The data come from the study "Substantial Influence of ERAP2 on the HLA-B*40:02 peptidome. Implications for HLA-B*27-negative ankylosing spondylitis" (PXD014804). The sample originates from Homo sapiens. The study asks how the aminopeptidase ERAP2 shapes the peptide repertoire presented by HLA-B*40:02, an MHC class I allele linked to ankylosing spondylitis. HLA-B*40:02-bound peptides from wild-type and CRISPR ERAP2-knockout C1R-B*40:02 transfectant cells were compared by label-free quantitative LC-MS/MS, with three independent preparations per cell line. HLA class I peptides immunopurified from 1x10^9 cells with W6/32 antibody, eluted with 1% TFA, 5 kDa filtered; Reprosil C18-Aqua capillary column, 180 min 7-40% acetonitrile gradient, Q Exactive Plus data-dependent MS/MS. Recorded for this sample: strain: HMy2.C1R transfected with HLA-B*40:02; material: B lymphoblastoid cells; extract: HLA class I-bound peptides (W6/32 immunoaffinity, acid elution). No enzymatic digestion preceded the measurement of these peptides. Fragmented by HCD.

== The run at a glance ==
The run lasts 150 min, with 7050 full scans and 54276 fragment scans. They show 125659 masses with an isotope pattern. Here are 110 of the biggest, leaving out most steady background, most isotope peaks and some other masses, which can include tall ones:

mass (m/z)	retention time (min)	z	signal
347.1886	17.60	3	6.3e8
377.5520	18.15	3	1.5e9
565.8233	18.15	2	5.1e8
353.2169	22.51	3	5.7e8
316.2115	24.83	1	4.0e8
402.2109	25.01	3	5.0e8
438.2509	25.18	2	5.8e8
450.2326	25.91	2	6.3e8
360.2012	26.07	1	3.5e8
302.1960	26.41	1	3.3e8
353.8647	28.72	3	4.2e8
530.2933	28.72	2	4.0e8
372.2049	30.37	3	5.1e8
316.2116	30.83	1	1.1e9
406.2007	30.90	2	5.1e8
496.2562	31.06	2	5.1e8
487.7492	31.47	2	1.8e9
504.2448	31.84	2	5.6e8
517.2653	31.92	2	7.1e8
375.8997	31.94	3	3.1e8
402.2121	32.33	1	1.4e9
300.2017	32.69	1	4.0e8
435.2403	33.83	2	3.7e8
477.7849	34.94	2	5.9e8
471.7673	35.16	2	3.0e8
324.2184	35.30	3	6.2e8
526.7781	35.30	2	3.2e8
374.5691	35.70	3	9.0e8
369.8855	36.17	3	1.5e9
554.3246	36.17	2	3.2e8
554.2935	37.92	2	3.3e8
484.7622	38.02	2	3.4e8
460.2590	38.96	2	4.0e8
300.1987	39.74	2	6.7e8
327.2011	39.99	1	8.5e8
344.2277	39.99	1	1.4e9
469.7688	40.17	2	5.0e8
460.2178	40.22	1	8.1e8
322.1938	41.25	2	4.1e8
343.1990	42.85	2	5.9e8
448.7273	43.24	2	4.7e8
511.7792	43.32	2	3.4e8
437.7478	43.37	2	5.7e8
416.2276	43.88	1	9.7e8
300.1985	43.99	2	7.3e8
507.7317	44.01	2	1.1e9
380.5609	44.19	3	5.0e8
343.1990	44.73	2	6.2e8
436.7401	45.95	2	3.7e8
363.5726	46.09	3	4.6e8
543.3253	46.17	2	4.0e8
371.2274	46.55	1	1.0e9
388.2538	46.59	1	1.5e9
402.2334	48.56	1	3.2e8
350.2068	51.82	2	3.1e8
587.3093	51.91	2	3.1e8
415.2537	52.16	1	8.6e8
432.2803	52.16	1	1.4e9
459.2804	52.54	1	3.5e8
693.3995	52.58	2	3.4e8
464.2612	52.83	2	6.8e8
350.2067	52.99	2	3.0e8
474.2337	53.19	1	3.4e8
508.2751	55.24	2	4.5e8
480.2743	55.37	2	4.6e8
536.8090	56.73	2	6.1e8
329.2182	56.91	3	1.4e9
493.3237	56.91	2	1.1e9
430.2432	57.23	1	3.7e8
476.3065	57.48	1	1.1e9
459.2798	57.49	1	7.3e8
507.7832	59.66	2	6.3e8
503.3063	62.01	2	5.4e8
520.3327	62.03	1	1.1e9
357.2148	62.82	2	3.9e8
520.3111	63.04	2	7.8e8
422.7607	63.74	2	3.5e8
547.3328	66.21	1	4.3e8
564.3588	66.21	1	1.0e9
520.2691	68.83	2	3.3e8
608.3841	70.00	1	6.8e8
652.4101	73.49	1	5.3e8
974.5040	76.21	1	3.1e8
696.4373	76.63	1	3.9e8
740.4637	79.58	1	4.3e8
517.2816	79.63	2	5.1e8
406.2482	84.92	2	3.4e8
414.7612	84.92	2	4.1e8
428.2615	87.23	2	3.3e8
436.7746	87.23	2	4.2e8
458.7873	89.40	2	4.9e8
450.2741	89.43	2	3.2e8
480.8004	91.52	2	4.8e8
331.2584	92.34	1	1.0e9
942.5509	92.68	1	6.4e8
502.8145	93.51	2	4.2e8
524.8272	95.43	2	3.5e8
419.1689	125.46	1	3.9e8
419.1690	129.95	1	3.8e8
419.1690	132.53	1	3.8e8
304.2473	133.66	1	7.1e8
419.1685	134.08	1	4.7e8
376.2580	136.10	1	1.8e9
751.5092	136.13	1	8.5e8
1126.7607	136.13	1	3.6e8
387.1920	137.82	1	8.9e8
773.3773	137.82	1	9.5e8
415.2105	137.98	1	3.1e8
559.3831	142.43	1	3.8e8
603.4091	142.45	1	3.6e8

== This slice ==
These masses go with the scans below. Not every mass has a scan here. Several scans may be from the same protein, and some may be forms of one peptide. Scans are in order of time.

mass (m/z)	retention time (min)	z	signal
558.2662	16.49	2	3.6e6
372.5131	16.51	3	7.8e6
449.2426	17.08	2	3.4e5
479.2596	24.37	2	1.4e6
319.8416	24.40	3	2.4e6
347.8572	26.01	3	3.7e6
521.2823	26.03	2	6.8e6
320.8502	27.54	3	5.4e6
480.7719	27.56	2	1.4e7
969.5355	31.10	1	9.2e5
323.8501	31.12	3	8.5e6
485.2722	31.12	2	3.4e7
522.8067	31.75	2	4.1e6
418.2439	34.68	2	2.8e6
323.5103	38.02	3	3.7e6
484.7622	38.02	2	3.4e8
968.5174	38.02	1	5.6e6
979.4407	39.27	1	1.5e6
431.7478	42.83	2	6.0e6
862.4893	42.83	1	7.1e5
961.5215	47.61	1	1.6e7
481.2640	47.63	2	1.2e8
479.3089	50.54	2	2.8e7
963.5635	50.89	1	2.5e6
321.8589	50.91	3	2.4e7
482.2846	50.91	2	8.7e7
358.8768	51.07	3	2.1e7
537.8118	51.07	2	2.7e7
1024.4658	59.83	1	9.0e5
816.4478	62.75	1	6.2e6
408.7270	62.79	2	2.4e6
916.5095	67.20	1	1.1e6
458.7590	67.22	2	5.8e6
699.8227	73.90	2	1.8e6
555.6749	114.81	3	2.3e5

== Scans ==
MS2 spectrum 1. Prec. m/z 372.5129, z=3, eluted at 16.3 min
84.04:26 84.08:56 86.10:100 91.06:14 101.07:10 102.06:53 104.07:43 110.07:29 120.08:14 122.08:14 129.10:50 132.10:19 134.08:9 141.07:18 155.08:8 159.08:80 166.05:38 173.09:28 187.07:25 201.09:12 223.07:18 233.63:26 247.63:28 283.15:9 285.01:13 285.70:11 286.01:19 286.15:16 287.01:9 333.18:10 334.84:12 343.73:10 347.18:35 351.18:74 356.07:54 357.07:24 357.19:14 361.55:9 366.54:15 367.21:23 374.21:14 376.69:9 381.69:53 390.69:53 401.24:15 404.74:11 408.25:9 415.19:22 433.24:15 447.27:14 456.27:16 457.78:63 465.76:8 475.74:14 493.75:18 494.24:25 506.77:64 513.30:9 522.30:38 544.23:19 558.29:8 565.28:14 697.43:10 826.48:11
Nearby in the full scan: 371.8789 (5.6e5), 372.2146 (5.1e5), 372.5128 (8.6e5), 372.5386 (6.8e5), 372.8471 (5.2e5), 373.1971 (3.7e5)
Proposed peptides:
#1 REAHAQSIGM(+15.99) [0.99]
Annotated peaks:
166.05	y1 +M(+15.99)
223.07	y2 +G
286.15	b2 +RE
357.19	b3 +A
494.24	b4 +H
247.63	b4²⁺
565.28	b5 +A
283.15	b5²⁺
347.18	b6²⁺ +Q
390.69	b7²⁺ +S
475.74	b9²⁺ +IG
159.08	y2-CH4SO
558.29	y6-CH4SO
381.69	b7-H2O²⁺
351.18	precursor-CH4SO³⁺
84.04	immonium E-H2O
86.10	immonium L/I
101.07	immonium Q
102.06	immonium E
110.07	immonium H

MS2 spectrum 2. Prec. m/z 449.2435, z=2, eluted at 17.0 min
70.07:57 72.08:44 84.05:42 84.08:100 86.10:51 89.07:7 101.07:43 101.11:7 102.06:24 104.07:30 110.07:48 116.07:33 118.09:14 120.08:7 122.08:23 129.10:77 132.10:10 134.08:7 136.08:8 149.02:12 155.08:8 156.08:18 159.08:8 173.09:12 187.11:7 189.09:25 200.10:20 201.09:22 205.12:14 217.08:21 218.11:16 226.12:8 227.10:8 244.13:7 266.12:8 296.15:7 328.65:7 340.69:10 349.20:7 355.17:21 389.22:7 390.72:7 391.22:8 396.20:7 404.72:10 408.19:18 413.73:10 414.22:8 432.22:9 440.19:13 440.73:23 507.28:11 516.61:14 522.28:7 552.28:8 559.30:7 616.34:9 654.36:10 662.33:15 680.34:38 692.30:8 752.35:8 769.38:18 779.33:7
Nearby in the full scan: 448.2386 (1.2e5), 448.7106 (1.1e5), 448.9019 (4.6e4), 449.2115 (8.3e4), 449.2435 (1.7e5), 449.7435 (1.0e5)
Proposed peptides:
#1 KDSIVHQA [0.90]
Annotated peaks:
218.11	y2 +QA
355.17	y3 +H
654.36	y6 +SIV
769.38	y7 +D
244.13	b2 +KD
340.69	b6²⁺
404.72	b7²⁺ +Q
200.10	y2-H2O
201.09	y2-NH3
752.35	y7-NH3
226.12	b2-H2O
227.10	b2-NH3
396.20	b7-NH3²⁺
101.11	a1
440.73	precursor-NH3²⁺
72.08	immonium V
84.05	immonium Q-NH3
84.08	immonium K-NH3
86.10	immonium L/I
101.07	immonium Q
110.07	immonium H

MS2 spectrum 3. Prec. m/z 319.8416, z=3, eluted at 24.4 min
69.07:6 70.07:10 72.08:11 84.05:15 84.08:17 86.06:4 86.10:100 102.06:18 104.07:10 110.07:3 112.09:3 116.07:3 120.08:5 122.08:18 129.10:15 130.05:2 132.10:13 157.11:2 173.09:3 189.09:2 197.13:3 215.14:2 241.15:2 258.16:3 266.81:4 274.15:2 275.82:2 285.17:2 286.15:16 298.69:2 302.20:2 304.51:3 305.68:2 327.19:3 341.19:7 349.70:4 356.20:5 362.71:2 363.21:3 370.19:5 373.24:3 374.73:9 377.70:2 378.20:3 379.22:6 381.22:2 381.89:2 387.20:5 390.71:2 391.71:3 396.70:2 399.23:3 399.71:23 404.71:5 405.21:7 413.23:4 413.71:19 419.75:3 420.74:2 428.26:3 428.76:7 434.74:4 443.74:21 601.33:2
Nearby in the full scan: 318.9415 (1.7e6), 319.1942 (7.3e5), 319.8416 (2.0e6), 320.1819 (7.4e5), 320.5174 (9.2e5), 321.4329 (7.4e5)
Proposed peptides:
#1 AERPRESL [0.99]
Annotated peaks:
132.10	y1 +L
601.33	y5
379.22	y6²⁺ +R
443.74	y7²⁺ +E
305.68	b5²⁺
370.19	b6²⁺ +E
413.71	b7²⁺ +S
434.74	y7-H2O²⁺
404.71	b7-H2O²⁺
173.09	a2
258.16	int. ER-CO
286.15	int. ER
70.07	immonium P
84.05	immonium E-H2O
86.10	immonium L/I
102.06	immonium E
112.09	immonium R-NH3

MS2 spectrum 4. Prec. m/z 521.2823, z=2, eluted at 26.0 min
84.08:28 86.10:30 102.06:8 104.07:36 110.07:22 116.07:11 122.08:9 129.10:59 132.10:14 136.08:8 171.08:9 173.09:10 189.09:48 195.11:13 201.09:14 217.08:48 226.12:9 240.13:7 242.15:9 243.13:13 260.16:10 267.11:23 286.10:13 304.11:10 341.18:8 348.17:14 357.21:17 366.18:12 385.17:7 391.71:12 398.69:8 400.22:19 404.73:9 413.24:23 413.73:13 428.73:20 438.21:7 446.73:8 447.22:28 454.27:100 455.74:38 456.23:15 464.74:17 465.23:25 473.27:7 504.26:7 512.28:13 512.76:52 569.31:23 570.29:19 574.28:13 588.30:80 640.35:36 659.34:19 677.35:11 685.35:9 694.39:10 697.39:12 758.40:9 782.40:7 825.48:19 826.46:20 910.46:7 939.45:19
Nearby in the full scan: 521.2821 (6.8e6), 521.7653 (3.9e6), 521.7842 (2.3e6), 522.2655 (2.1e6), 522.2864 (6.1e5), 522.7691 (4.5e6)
Proposed peptides:
#1 SEKKDPPQL [0.99]
Annotated peaks:
132.10	y1 +L
260.16	y2 +Q
357.21	y3 +P
454.27	y4 +P
697.39	y6 +KD
825.48	y7 +K
413.24	y7²⁺
217.08	b2 +SE
473.27	b4 +KK
588.30	b5 +D
685.35	b6 +P
782.40	b7 +P
391.71	b7²⁺
910.46	b8 +Q
455.74	b8²⁺
242.15	y2-H2O
243.13	y2-NH3
404.73	y7-NH3²⁺
570.29	b5-H2O
446.73	b8-H2O²⁺
447.22	b8-NH3²⁺
189.09	a2
512.28	precursor-H2O²⁺
195.11	int. PP
226.12	int. PQ
341.18	int. KDP
84.08	immonium K-NH3
86.10	immonium L/I
102.06	immonium E

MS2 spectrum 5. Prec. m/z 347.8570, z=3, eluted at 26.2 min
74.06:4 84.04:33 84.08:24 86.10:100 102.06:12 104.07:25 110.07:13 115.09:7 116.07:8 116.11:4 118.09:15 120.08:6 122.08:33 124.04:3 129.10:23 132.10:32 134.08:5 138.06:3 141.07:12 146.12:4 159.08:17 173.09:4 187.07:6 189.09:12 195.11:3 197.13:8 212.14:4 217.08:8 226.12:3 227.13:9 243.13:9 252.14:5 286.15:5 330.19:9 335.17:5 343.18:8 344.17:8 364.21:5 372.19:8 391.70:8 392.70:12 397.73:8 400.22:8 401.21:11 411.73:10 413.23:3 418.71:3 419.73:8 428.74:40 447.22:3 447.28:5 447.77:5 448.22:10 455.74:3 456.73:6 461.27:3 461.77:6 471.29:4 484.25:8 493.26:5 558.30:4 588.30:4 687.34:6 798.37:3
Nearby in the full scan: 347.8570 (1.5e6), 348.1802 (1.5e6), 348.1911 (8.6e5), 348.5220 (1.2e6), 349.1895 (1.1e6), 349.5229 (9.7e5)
The same neutral mass as scan 4, in a different charge state and at about the same time. The peaks in common include scan 4's b2, b5, b7²⁺, b8²⁺ and y1.
Proposed peptides:
#1 SEKKDPPQL [0.98]
Annotated peaks:
132.10	y1 +L
217.08	b2 +SE
173.09	b3²⁺ +K
588.30	b5 +KD
343.18	b6²⁺ +P
391.70	b7²⁺ +P
455.74	b8²⁺ +Q
243.13	y2-NH3
447.22	b8-NH3²⁺
189.09	a2
84.04	immonium E-H2O
84.08	immonium K-NH3
86.10	immonium L/I
102.06	immonium E

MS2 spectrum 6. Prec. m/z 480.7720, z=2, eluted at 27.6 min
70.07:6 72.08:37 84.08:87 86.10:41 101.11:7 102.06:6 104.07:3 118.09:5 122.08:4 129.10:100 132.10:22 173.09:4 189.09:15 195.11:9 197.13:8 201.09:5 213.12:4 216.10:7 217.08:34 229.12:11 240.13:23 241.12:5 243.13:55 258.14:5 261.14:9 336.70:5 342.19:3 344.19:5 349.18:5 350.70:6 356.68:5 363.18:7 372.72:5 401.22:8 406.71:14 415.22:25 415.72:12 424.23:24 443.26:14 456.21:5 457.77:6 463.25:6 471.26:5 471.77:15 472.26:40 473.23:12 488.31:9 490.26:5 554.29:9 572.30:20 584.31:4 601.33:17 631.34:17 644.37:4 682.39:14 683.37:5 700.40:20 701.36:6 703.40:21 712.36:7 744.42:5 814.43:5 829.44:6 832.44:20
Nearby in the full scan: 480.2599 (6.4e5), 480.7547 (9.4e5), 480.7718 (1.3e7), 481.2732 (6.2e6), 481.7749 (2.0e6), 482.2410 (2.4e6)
Proposed peptides:
#1 KESQKVEL [0.99]
Annotated peaks:
132.10	y1 +L
261.14	y2 +E
488.31	y4 +KV
703.40	y6 +SQ
832.44	y7 +E
258.14	b2 +KE
473.23	b4 +SQ
601.33	b5 +K
700.40	b6 +V
350.70	b6²⁺
829.44	b7 +E
415.22	b7²⁺
243.13	y2-H2O
814.43	y7-H2O
240.13	b2-H2O
241.12	b2-NH3
456.21	b4-NH3
584.31	b5-NH3
682.39	b6-H2O
683.37	b6-NH3
342.19	b6-NH3²⁺
406.71	b7-NH3²⁺
101.11	a1
471.77	precursor-H2O²⁺
472.26	precursor-NH3²⁺
189.09	int. ES-CO
216.10	int. SQ
217.08	int. ES
229.12	int. VE
344.19	int. SQK
443.26	int. SQKV
72.08	immonium V
84.08	immonium K-NH3
86.10	immonium L/I
102.06	immonium E

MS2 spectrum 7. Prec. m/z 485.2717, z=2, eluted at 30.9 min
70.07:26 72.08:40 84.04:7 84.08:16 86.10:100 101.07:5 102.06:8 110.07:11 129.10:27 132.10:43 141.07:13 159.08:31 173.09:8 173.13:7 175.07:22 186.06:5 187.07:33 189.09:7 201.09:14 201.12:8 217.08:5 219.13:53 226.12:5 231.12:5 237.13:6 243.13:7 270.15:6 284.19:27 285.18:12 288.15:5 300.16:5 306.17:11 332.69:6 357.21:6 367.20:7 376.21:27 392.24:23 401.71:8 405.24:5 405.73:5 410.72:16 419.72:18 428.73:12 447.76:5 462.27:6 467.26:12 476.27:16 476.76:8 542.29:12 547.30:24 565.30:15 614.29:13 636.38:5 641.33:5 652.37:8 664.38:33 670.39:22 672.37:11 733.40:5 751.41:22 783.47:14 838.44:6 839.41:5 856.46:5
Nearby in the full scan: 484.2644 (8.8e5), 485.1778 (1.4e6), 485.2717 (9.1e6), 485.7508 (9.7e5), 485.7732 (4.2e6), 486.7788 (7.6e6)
Proposed peptides:
#1 GEIKHVSSL [0.99]
Annotated peaks:
132.10	y1 +L
219.13	y2 +S
306.17	y3 +S
542.29	y5 +HV
670.39	y6 +K
783.47	y7 +I
392.24	y7²⁺
187.07	b2 +GE
300.16	b3 +I
565.30	b5 +KH
664.38	b6 +V
332.69	b6²⁺
751.41	b7 +S
376.21	b7²⁺
838.44	b8 +S
419.72	b8²⁺
201.12	y2-H2O
288.15	y3-H2O
652.37	y6-H2O
447.76	y8-H2O²⁺
547.30	b5-H2O
733.40	b7-H2O
367.20	b7-H2O²⁺
410.72	b8-H2O²⁺
159.08	a2
636.38	a6
476.27	precursor-H2O²⁺
476.76	precursor-NH3²⁺
175.07	int. SS
237.13	int. HV
243.13	int. EI
72.08	immonium V
84.04	immonium E-H2O
84.08	immonium K-NH3
86.10	immonium L/I
102.06	immonium E
110.07	immonium H

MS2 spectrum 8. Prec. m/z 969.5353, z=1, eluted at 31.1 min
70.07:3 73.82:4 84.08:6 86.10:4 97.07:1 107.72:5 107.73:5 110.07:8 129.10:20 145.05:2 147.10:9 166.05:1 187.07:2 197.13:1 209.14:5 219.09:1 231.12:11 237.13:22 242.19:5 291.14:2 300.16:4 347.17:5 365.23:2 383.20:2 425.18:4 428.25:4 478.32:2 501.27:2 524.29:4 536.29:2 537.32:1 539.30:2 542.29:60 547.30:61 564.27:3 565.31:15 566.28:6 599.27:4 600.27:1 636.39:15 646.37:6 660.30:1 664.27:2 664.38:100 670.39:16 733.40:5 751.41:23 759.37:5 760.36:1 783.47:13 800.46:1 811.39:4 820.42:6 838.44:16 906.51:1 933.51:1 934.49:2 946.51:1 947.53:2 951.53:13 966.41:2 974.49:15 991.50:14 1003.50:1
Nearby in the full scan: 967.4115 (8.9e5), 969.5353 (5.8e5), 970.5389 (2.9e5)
The same neutral mass as scan 7, at another charge and at about the same time. The peaks in common include scan 7's b3, b5, b6, b7, b8, y5, y6 and y7.
Proposed peptides:
#1 GEIKHVSSL [0.99]
Annotated peaks:
542.29	y5
670.39	y6 +K
783.47	y7 +I
187.07	b2 +GE
300.16	b3 +I
428.25	b4 +K
565.31	b5 +H
664.38	b6 +V
751.41	b7 +S
838.44	b8 +S
524.29	y5-H2O
547.30	b5-H2O
646.37	b6-H2O
733.40	b7-H2O
537.32	a5
636.39	a6
951.53	precursor-H2O
209.14	int. HV-CO
237.13	int. HV
242.19	int. IK
365.23	int. KHV
478.32	int. IKHV
84.08	immonium K-NH3
86.10	immonium L/I
110.07	immonium H

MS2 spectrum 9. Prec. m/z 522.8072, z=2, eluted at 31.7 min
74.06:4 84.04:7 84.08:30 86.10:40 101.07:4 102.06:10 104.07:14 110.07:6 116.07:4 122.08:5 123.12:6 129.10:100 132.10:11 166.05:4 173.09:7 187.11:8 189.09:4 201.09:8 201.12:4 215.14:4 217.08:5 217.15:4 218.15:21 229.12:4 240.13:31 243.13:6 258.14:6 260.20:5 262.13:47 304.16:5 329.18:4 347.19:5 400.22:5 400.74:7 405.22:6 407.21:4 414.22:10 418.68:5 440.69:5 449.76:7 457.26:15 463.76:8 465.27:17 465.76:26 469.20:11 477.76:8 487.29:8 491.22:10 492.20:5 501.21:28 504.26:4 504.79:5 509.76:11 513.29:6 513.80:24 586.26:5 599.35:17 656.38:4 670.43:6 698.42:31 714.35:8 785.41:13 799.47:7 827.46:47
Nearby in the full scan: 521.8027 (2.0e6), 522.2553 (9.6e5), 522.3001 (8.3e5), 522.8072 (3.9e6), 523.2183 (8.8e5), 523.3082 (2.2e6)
Proposed peptides:
#1 REVTIVEKA [0.90]
Annotated peaks:
218.15	y2 +KA
347.19	y3 +E
599.35	b5
698.42	b6 +V
827.46	b7 +E
201.12	y2-NH3
329.18	y3-H2O
513.80	precursor-H2O²⁺
74.06	immonium T
84.04	immonium E-H2O
84.08	immonium K-NH3
86.10	immonium L/I
102.06	immonium E

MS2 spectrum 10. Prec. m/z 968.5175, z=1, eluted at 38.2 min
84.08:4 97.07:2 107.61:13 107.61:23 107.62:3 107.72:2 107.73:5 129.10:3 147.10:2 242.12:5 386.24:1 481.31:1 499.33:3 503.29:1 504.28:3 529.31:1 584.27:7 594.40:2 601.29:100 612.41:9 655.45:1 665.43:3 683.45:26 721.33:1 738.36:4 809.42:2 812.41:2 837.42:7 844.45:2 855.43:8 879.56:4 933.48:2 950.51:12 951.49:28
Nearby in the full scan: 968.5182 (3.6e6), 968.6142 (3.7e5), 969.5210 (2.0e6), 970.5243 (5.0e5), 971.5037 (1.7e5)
Proposed peptides:
#1 REISDHVL [0.99]
Annotated peaks:
812.41	y7
601.29	b5
738.36	b6 +H
837.42	b7 +V
584.27	b5-NH3
721.33	b6-NH3
809.42	a7
950.51	precursor-H2O
951.49	precursor-NH3

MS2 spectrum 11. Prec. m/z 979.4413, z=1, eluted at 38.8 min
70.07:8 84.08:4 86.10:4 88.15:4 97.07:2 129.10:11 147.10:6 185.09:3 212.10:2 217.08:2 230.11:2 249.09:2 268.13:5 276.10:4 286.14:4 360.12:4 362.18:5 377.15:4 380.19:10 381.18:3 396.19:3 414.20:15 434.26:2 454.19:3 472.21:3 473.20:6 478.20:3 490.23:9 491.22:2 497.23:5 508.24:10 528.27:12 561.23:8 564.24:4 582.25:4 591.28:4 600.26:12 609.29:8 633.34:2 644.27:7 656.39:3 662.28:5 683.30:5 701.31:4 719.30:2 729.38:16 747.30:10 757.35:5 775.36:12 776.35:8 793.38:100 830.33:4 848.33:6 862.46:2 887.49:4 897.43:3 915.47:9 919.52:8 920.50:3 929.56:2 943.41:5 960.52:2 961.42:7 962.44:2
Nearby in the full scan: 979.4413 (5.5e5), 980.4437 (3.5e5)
Proposed peptides:
#1 GEPSTQM(+15.99)TL [0.99]
Annotated peaks:
380.19	y3 +M(+15.99)TL
508.24	y4 +Q
609.29	y5 +T
793.38	y7 +PS
472.21	b5
600.26	b6 +Q
747.30	b7 +M(+15.99)
362.18	y3-H2O
490.23	y4-H2O
491.22	y4-NH3
591.28	y5-H2O
729.38	y7-CH4SO
775.36	y7-H2O
776.35	y7-NH3
454.19	b5-H2O
582.25	b6-H2O
683.30	b7-CH4SO
830.33	b8-H2O
719.30	a7
961.42	precursor-H2O
185.09	int. PS
212.10	int. TQ-H2O
230.11	int. TQ
249.09	int. M(+15.99)T
268.13	int. PST-H2O
276.10	int. QM(+15.99)
286.14	int. PST
377.15	int. TQM(+15.99)
414.20	int. PSTQ
478.20	int. TQM(+15.99)T
561.23	int. PSTQM(+15.99)
662.28	int. PSTQM(+15.99)T
70.07	immonium P
86.10	immonium L/I

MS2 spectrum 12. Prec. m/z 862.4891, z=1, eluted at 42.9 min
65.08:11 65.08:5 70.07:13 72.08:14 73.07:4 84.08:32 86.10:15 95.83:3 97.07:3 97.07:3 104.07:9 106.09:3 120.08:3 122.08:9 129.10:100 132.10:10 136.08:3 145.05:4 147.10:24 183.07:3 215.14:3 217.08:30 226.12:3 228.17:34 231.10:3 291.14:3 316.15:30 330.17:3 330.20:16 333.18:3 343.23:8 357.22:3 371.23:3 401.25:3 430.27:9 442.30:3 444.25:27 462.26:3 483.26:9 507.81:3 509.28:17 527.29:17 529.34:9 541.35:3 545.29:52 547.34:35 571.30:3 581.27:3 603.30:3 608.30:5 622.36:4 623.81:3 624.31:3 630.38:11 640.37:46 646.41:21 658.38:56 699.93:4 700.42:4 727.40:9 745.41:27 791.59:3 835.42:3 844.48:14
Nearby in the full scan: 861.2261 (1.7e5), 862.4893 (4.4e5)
Proposed peptides:
#1 SEVKTLSV [0.99]
Annotated peaks:
547.34	y5
646.41	y6 +V
217.08	b2 +SE
316.15	b3 +V
444.25	b4 +K
545.29	b5 +T
658.38	b6 +L
745.41	b7 +S
529.34	y5-H2O
527.29	b5-H2O
640.37	b6-H2O
727.40	b7-H2O
630.38	a6
844.48	precursor-H2O
215.14	int. TL
228.17	int. VK
343.23	int. KTL
357.22	int. EVK
430.27	int. KTLS
442.30	int. VKTL
72.08	immonium V
84.08	immonium K-NH3
86.10	immonium L/I

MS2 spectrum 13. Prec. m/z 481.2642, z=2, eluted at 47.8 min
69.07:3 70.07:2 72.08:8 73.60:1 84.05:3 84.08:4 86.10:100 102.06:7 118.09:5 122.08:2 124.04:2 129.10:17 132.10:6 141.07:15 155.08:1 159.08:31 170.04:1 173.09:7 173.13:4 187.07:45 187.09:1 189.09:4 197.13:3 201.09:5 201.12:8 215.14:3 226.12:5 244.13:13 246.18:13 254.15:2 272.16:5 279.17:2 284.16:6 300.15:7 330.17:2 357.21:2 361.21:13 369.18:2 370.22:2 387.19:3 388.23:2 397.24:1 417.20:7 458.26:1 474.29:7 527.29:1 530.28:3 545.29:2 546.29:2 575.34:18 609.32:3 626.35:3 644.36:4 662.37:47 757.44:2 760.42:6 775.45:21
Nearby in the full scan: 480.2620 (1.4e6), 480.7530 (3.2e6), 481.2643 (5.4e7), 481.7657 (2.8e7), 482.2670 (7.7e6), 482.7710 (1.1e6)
Proposed peptides:
#1 GEISTIDKV [0.99]
Annotated peaks:
118.09	y1 +V
246.18	y2 +K
361.21	y3 +D
474.29	y4 +I
575.34	y5 +T
662.37	y6 +S
775.45	y7 +I
388.23	y7²⁺
187.07	b2 +GE
300.15	b3 +I
387.19	b4 +S
279.17	y5-H2O²⁺
644.36	y6-H2O
757.44	y7-H2O
369.18	b4-H2O
159.08	a2
272.16	a3
173.13	int. IS-CO
189.09	int. ST
197.13	int. TI-H2O
201.12	int. IS
215.14	int. TI
244.13	int. DK
330.17	int. EIS
357.21	int. IDK
417.20	int. STID
458.26	int. TIDK
72.08	immonium V
84.05	immonium E-H2O
84.08	immonium K-NH3
86.10	immonium L/I
102.06	immonium E

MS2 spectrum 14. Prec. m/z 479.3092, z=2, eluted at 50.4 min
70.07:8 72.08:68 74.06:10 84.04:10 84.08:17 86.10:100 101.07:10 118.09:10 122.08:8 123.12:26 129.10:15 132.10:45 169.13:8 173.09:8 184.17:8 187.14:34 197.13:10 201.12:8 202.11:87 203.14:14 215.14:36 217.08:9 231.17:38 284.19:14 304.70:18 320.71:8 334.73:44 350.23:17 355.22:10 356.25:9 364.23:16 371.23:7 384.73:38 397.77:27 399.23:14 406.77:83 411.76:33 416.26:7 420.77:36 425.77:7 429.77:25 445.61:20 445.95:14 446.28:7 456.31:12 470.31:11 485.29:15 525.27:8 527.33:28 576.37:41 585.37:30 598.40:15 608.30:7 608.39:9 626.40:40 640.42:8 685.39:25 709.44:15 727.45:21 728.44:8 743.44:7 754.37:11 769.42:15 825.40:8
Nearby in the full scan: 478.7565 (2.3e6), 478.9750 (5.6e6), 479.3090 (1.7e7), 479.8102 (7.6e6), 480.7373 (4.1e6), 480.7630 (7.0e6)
Proposed peptides:
#1 REIKVTLV [0.98]
Annotated peaks:
118.09	y1 +V
231.17	y2 +L
399.23	b3 +REI
527.33	b4 +K
626.40	b5 +V
727.45	b6 +T
364.23	b6²⁺
420.77	b7²⁺ +L
608.39	b5-H2O
304.70	b5-H2O²⁺
709.44	b6-H2O
355.22	b6-H2O²⁺
411.76	b7-H2O²⁺
598.40	a5
470.31	precursor-H2O²⁺
371.23	int. EIK
72.08	immonium V
74.06	immonium T
84.04	immonium E-H2O
84.08	immonium K-NH3
86.10	immonium L/I

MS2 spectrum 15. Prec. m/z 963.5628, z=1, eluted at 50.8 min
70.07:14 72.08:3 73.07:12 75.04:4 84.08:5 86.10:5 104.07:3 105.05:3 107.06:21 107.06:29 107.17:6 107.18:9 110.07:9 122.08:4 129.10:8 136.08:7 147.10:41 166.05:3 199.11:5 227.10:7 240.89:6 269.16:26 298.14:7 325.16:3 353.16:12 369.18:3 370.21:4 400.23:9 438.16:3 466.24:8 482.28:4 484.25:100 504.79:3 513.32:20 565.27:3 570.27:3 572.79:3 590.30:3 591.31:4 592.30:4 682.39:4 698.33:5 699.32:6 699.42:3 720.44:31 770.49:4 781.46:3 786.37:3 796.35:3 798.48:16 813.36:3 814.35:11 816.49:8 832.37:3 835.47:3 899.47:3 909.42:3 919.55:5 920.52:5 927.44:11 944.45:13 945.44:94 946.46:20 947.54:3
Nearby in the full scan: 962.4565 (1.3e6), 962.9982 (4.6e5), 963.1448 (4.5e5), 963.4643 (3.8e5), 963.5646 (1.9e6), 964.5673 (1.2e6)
Proposed peptides:
#1 KDRVTVVF [0.90]
Annotated peaks:
720.44	y6
835.47	y7 +D
400.23	b3 +KDR
699.42	b6 +VTV
798.48	b7 +V
682.39	b6-NH3
781.46	b7-NH3
770.49	a7
72.08	immonium V
84.08	immonium K-NH3

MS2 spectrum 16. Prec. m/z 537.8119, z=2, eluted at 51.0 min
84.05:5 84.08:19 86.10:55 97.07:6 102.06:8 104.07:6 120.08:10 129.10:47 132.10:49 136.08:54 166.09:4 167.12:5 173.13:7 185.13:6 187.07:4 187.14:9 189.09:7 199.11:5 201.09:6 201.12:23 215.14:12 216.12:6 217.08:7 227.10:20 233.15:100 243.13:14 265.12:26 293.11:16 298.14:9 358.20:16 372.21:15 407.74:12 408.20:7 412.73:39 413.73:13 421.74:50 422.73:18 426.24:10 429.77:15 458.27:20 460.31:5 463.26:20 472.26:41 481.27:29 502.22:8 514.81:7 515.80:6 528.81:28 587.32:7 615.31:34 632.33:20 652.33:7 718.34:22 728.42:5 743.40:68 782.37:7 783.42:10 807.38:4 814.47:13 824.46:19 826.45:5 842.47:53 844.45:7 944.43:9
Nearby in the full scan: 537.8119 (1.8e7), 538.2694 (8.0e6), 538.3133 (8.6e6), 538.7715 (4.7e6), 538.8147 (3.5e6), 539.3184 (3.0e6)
Proposed peptides:
#1 TDREIKVTL [0.99]
Annotated peaks:
132.10	y1 +L
233.15	y2 +T
460.31	y4 +KV
429.77	y7²⁺ +REI
217.08	b2 +TD
502.22	b4 +RE
615.31	b5 +I
743.40	b6 +K
372.21	b6²⁺
842.47	b7 +V
421.74	b7²⁺
472.26	b8²⁺ +T
215.14	y2-H2O
824.46	b7-H2O
412.73	b7-H2O²⁺
463.26	b8-H2O²⁺
189.09	a2
587.32	a5
814.47	a7
528.81	precursor-H2O²⁺
173.13	int. VT-CO
201.12	int. VT
243.13	int. EI
84.05	immonium E-H2O
84.08	immonium K-NH3
86.10	immonium L/I
102.06	immonium E

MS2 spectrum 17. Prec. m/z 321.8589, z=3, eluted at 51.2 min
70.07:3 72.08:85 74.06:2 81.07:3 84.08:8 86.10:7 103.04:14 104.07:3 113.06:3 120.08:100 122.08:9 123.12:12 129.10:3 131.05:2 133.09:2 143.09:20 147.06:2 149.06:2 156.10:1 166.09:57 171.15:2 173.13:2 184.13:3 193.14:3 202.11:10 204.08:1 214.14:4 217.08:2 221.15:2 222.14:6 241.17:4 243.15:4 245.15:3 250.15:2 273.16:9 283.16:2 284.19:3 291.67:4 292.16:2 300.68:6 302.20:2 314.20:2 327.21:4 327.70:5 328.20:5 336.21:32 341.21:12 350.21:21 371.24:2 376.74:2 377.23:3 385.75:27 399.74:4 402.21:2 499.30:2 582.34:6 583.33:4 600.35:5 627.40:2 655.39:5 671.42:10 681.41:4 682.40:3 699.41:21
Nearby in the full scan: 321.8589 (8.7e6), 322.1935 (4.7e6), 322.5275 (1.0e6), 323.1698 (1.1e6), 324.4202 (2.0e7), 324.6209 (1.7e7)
Proposed peptides:
#1 KDRVTVVF [0.98]
Annotated peaks:
166.09	y1 +F
499.30	b4
250.15	b4²⁺
600.35	b5 +T
300.68	b5²⁺
699.41	b6 +V
350.21	b6²⁺
399.74	b7²⁺ +V
582.34	b5-H2O
291.67	b5-H2O²⁺
292.16	b5-NH3²⁺
681.41	b6-H2O
341.21	b6-H2O²⁺
671.42	a6
72.08	immonium V
74.06	immonium T
84.08	immonium K-NH3
120.08	immonium F

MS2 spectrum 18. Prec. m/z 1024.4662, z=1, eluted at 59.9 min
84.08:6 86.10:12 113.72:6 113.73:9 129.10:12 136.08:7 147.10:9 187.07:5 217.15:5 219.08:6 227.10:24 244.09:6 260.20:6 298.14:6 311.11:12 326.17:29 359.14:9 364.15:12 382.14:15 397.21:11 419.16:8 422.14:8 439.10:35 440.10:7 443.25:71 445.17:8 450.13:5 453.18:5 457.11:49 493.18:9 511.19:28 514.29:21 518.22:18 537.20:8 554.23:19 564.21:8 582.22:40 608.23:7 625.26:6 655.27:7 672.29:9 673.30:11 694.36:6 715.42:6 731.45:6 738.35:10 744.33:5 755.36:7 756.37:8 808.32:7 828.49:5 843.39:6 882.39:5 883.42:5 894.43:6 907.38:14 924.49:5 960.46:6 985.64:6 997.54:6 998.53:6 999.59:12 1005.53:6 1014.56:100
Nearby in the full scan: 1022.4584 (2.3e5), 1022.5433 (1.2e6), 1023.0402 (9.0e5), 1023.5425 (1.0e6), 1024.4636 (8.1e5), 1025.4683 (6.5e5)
Proposed peptides:
#1 AEYM(+15.99)APEVV [0.99]
Annotated peaks:
217.15	y2 +VV
443.25	y4 +PE
514.29	y5 +A
364.15	b3 +AEY
511.19	b4 +M(+15.99)
582.22	b5 +A
808.32	b7 +PE
907.38	b8 +V
493.18	b4-H2O
518.22	b5-CH4SO
564.21	b5-H2O
843.39	b8-CH4SO
554.23	a5
960.46	precursor-CH4SO
298.14	int. APE
326.17	int. PEV
382.14	int. YM(+15.99)A
397.21	int. APEV
136.08	immonium Y

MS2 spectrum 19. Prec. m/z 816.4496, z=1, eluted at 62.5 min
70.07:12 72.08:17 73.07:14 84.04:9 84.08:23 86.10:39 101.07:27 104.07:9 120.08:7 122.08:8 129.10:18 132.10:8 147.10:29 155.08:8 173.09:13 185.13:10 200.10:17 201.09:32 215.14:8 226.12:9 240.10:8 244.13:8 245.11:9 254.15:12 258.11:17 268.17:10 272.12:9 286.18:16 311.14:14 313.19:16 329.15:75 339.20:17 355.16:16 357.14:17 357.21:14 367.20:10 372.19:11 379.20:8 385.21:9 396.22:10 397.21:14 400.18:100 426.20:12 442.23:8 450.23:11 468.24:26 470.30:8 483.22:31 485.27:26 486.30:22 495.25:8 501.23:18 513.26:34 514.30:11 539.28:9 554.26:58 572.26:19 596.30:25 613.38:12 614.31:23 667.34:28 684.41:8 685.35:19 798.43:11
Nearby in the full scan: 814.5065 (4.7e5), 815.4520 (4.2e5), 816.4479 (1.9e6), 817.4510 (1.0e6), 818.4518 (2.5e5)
Proposed peptides:
#1 AEQATALL [0.85]
Annotated peaks:
132.10	y1 +L
201.09	b2 +AE
329.15	b3 +Q
400.18	b4 +A
501.23	b5 +T
572.26	b6 +A
685.35	b7 +L
470.30	y5-H2O
483.22	b5-H2O
554.26	b6-H2O
667.34	b7-H2O
173.09	a2
372.19	a4
798.43	precursor-H2O
226.12	int. ATA-H2O
244.13	int. ATA
268.17	int. TAL-H2O
286.18	int. TAL
357.21	int. ATAL
84.04	immonium E-H2O
86.10	immonium L/I
101.07	immonium Q

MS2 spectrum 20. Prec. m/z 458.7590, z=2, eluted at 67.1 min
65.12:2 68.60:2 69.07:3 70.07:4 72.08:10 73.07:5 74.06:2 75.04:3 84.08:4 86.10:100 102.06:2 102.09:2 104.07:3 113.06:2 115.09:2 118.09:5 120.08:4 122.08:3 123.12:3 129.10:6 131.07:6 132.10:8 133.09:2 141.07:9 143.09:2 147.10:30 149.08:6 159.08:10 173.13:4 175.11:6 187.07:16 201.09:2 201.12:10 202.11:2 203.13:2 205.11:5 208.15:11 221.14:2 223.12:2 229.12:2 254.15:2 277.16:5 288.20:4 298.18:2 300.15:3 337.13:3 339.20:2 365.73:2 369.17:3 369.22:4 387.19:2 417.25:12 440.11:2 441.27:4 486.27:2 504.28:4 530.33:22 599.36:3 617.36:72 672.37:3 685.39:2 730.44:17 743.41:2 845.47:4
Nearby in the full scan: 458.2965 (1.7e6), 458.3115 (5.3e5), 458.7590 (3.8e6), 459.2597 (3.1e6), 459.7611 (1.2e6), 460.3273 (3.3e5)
Proposed peptides:
#1 ADISLERL [0.99]
Annotated peaks:
132.10	y1 +L
288.20	y2 +R
417.25	y3 +E
530.33	y4 +L
617.36	y5 +S
730.44	y6 +I
365.73	y6²⁺
845.47	y7 +D
187.07	b2 +AD
300.15	b3 +I
387.19	b4 +S
599.36	y5-H2O
369.17	b4-H2O
159.08	a2
173.13	int. IS-CO
201.12	int. IS
229.12	int. DI
86.10	immonium L/I
102.06	immonium E

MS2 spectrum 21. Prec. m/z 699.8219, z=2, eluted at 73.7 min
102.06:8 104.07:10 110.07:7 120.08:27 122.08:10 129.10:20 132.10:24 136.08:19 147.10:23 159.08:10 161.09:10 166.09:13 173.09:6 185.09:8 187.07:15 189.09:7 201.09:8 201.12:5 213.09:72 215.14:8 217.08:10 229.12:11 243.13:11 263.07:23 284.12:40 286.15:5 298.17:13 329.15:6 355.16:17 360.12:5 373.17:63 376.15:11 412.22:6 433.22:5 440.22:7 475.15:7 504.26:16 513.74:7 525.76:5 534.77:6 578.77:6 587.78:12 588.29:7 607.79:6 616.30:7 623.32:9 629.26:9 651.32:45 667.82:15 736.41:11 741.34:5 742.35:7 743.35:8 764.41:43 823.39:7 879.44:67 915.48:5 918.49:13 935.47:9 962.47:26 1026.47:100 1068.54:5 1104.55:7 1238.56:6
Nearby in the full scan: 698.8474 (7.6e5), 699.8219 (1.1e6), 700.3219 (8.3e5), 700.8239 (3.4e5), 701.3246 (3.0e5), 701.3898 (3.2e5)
Proposed peptides:
#1 REFAFIDM(+15.99)PDAA [0.99]
Annotated peaks:
161.09	y2 +AA
373.17	y4 +PD
286.15	b2 +RE
433.22	b3 +F
504.26	b4 +A
651.32	b5 +F
764.41	b6 +I
879.44	b7 +D
440.22	b7²⁺
1026.47	b8 +M(+15.99)
513.74	b8²⁺
1238.56	b10 +PD
355.16	y4-H2O
962.47	b8-CH4SO
736.41	a6
667.82	precursor-CH4SO²⁺
159.08	int. DA-CO
185.09	int. PD-CO
187.07	int. DA
201.12	int. ID-CO
213.09	int. PD
229.12	int. ID
263.07	int. DM(+15.99)
284.12	int. PDA
360.12	int. DM(+15.99)P
475.15	int. DM(+15.99)PD
102.06	immonium E
120.08	immonium F

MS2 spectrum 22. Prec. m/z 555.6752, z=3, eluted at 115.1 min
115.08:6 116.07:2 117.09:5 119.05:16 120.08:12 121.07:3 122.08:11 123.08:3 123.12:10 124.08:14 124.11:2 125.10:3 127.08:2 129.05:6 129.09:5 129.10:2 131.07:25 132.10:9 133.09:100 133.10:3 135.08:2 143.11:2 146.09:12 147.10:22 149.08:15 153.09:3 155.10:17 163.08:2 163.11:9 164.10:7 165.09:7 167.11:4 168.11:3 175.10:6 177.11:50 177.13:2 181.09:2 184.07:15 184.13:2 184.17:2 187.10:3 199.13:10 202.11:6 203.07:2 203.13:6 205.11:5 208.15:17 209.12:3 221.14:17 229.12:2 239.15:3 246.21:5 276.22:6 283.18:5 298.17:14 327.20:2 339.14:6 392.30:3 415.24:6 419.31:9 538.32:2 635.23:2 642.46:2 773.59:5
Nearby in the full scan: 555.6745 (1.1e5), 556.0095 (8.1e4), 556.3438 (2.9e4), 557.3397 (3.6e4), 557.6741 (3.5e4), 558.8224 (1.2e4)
Proposed peptides: no confident match

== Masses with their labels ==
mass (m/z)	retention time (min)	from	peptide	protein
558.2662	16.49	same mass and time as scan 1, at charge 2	REAHAQSIGM(+15.99)	MCM3
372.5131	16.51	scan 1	REAHAQSIGM(+15.99)	MCM3
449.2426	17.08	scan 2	KDSIVHQA	ARPC2
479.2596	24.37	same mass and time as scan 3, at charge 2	AERPRESL	GCSAM
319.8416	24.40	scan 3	AERPRESL	GCSAM
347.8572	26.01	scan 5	SEKKDPPQL	KIAA0586
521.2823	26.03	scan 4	SEKKDPPQL	KIAA0586
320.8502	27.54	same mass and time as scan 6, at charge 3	KESQKVEL	MCM3
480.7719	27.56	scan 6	KESQKVEL	MCM3
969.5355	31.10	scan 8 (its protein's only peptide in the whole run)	GEIKHVSSL	SPECC1 (rests on one peptide)
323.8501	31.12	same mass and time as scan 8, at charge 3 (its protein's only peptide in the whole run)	GEIKHVSSL	SPECC1 (rests on one peptide)
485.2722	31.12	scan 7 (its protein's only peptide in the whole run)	GEIKHVSSL	SPECC1 (rests on one peptide)
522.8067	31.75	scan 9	REVTIVEKA	TBC1D9B (or a close relative)
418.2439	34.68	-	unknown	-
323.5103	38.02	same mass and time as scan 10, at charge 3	REISDHVL	MCM3
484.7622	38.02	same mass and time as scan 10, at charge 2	REISDHVL	MCM3
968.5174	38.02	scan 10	REISDHVL	MCM3
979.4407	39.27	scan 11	GEPSTQM(+15.99)TL	POLR1A
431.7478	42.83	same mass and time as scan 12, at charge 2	SEVKTLSV	RESF1
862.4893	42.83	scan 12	SEVKTLSV	RESF1
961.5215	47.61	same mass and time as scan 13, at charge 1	GEISTIDKV	P4HA1
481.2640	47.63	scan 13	GEISTIDKV	P4HA1
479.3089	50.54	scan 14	REIKVTLV	CDK4
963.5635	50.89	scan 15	KDRVTVVF	ARPC2
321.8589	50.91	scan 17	KDRVTVVF	ARPC2
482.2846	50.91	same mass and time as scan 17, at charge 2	KDRVTVVF	ARPC2
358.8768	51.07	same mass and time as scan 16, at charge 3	TDREIKVTL	CDK4
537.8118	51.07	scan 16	TDREIKVTL	CDK4
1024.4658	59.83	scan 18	AEYM(+15.99)APEVV	MKNK1 (or a close relative)
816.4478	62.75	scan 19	AEQATALL	-
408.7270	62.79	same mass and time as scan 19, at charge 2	AEQATALL	-
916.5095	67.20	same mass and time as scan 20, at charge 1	ADISLERL	GSDME
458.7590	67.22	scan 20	ADISLERL	GSDME
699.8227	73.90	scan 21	REFAFIDM(+15.99)PDAA	GSDME
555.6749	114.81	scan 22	unknown	-

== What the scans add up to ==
- Scans 1, 6 and 10: 3 peptides of DNA replication licensing factor MCM3 (MCM3, P25205). These scans cover residues 495-502, 732-739 and 756-765 of its 808 residues.
- Scans 2, 15 and 17: 2 peptides of Actin-related protein 2/3 complex subunit 2 (ARPC2, O15144). These scans cover residues 106-113 and 158-165 of its 300 residues.
- Scans 14 and 16: 2 peptides of Cyclin-dependent kinase 4 (CDK4, P11802). These scans cover residues 83-92 of its 303 residues.
- Scans 20 and 21: 2 peptides of Gasdermin-E (GSDME, O60443). These scans cover residues 261-272 and 455-462 of its 496 residues.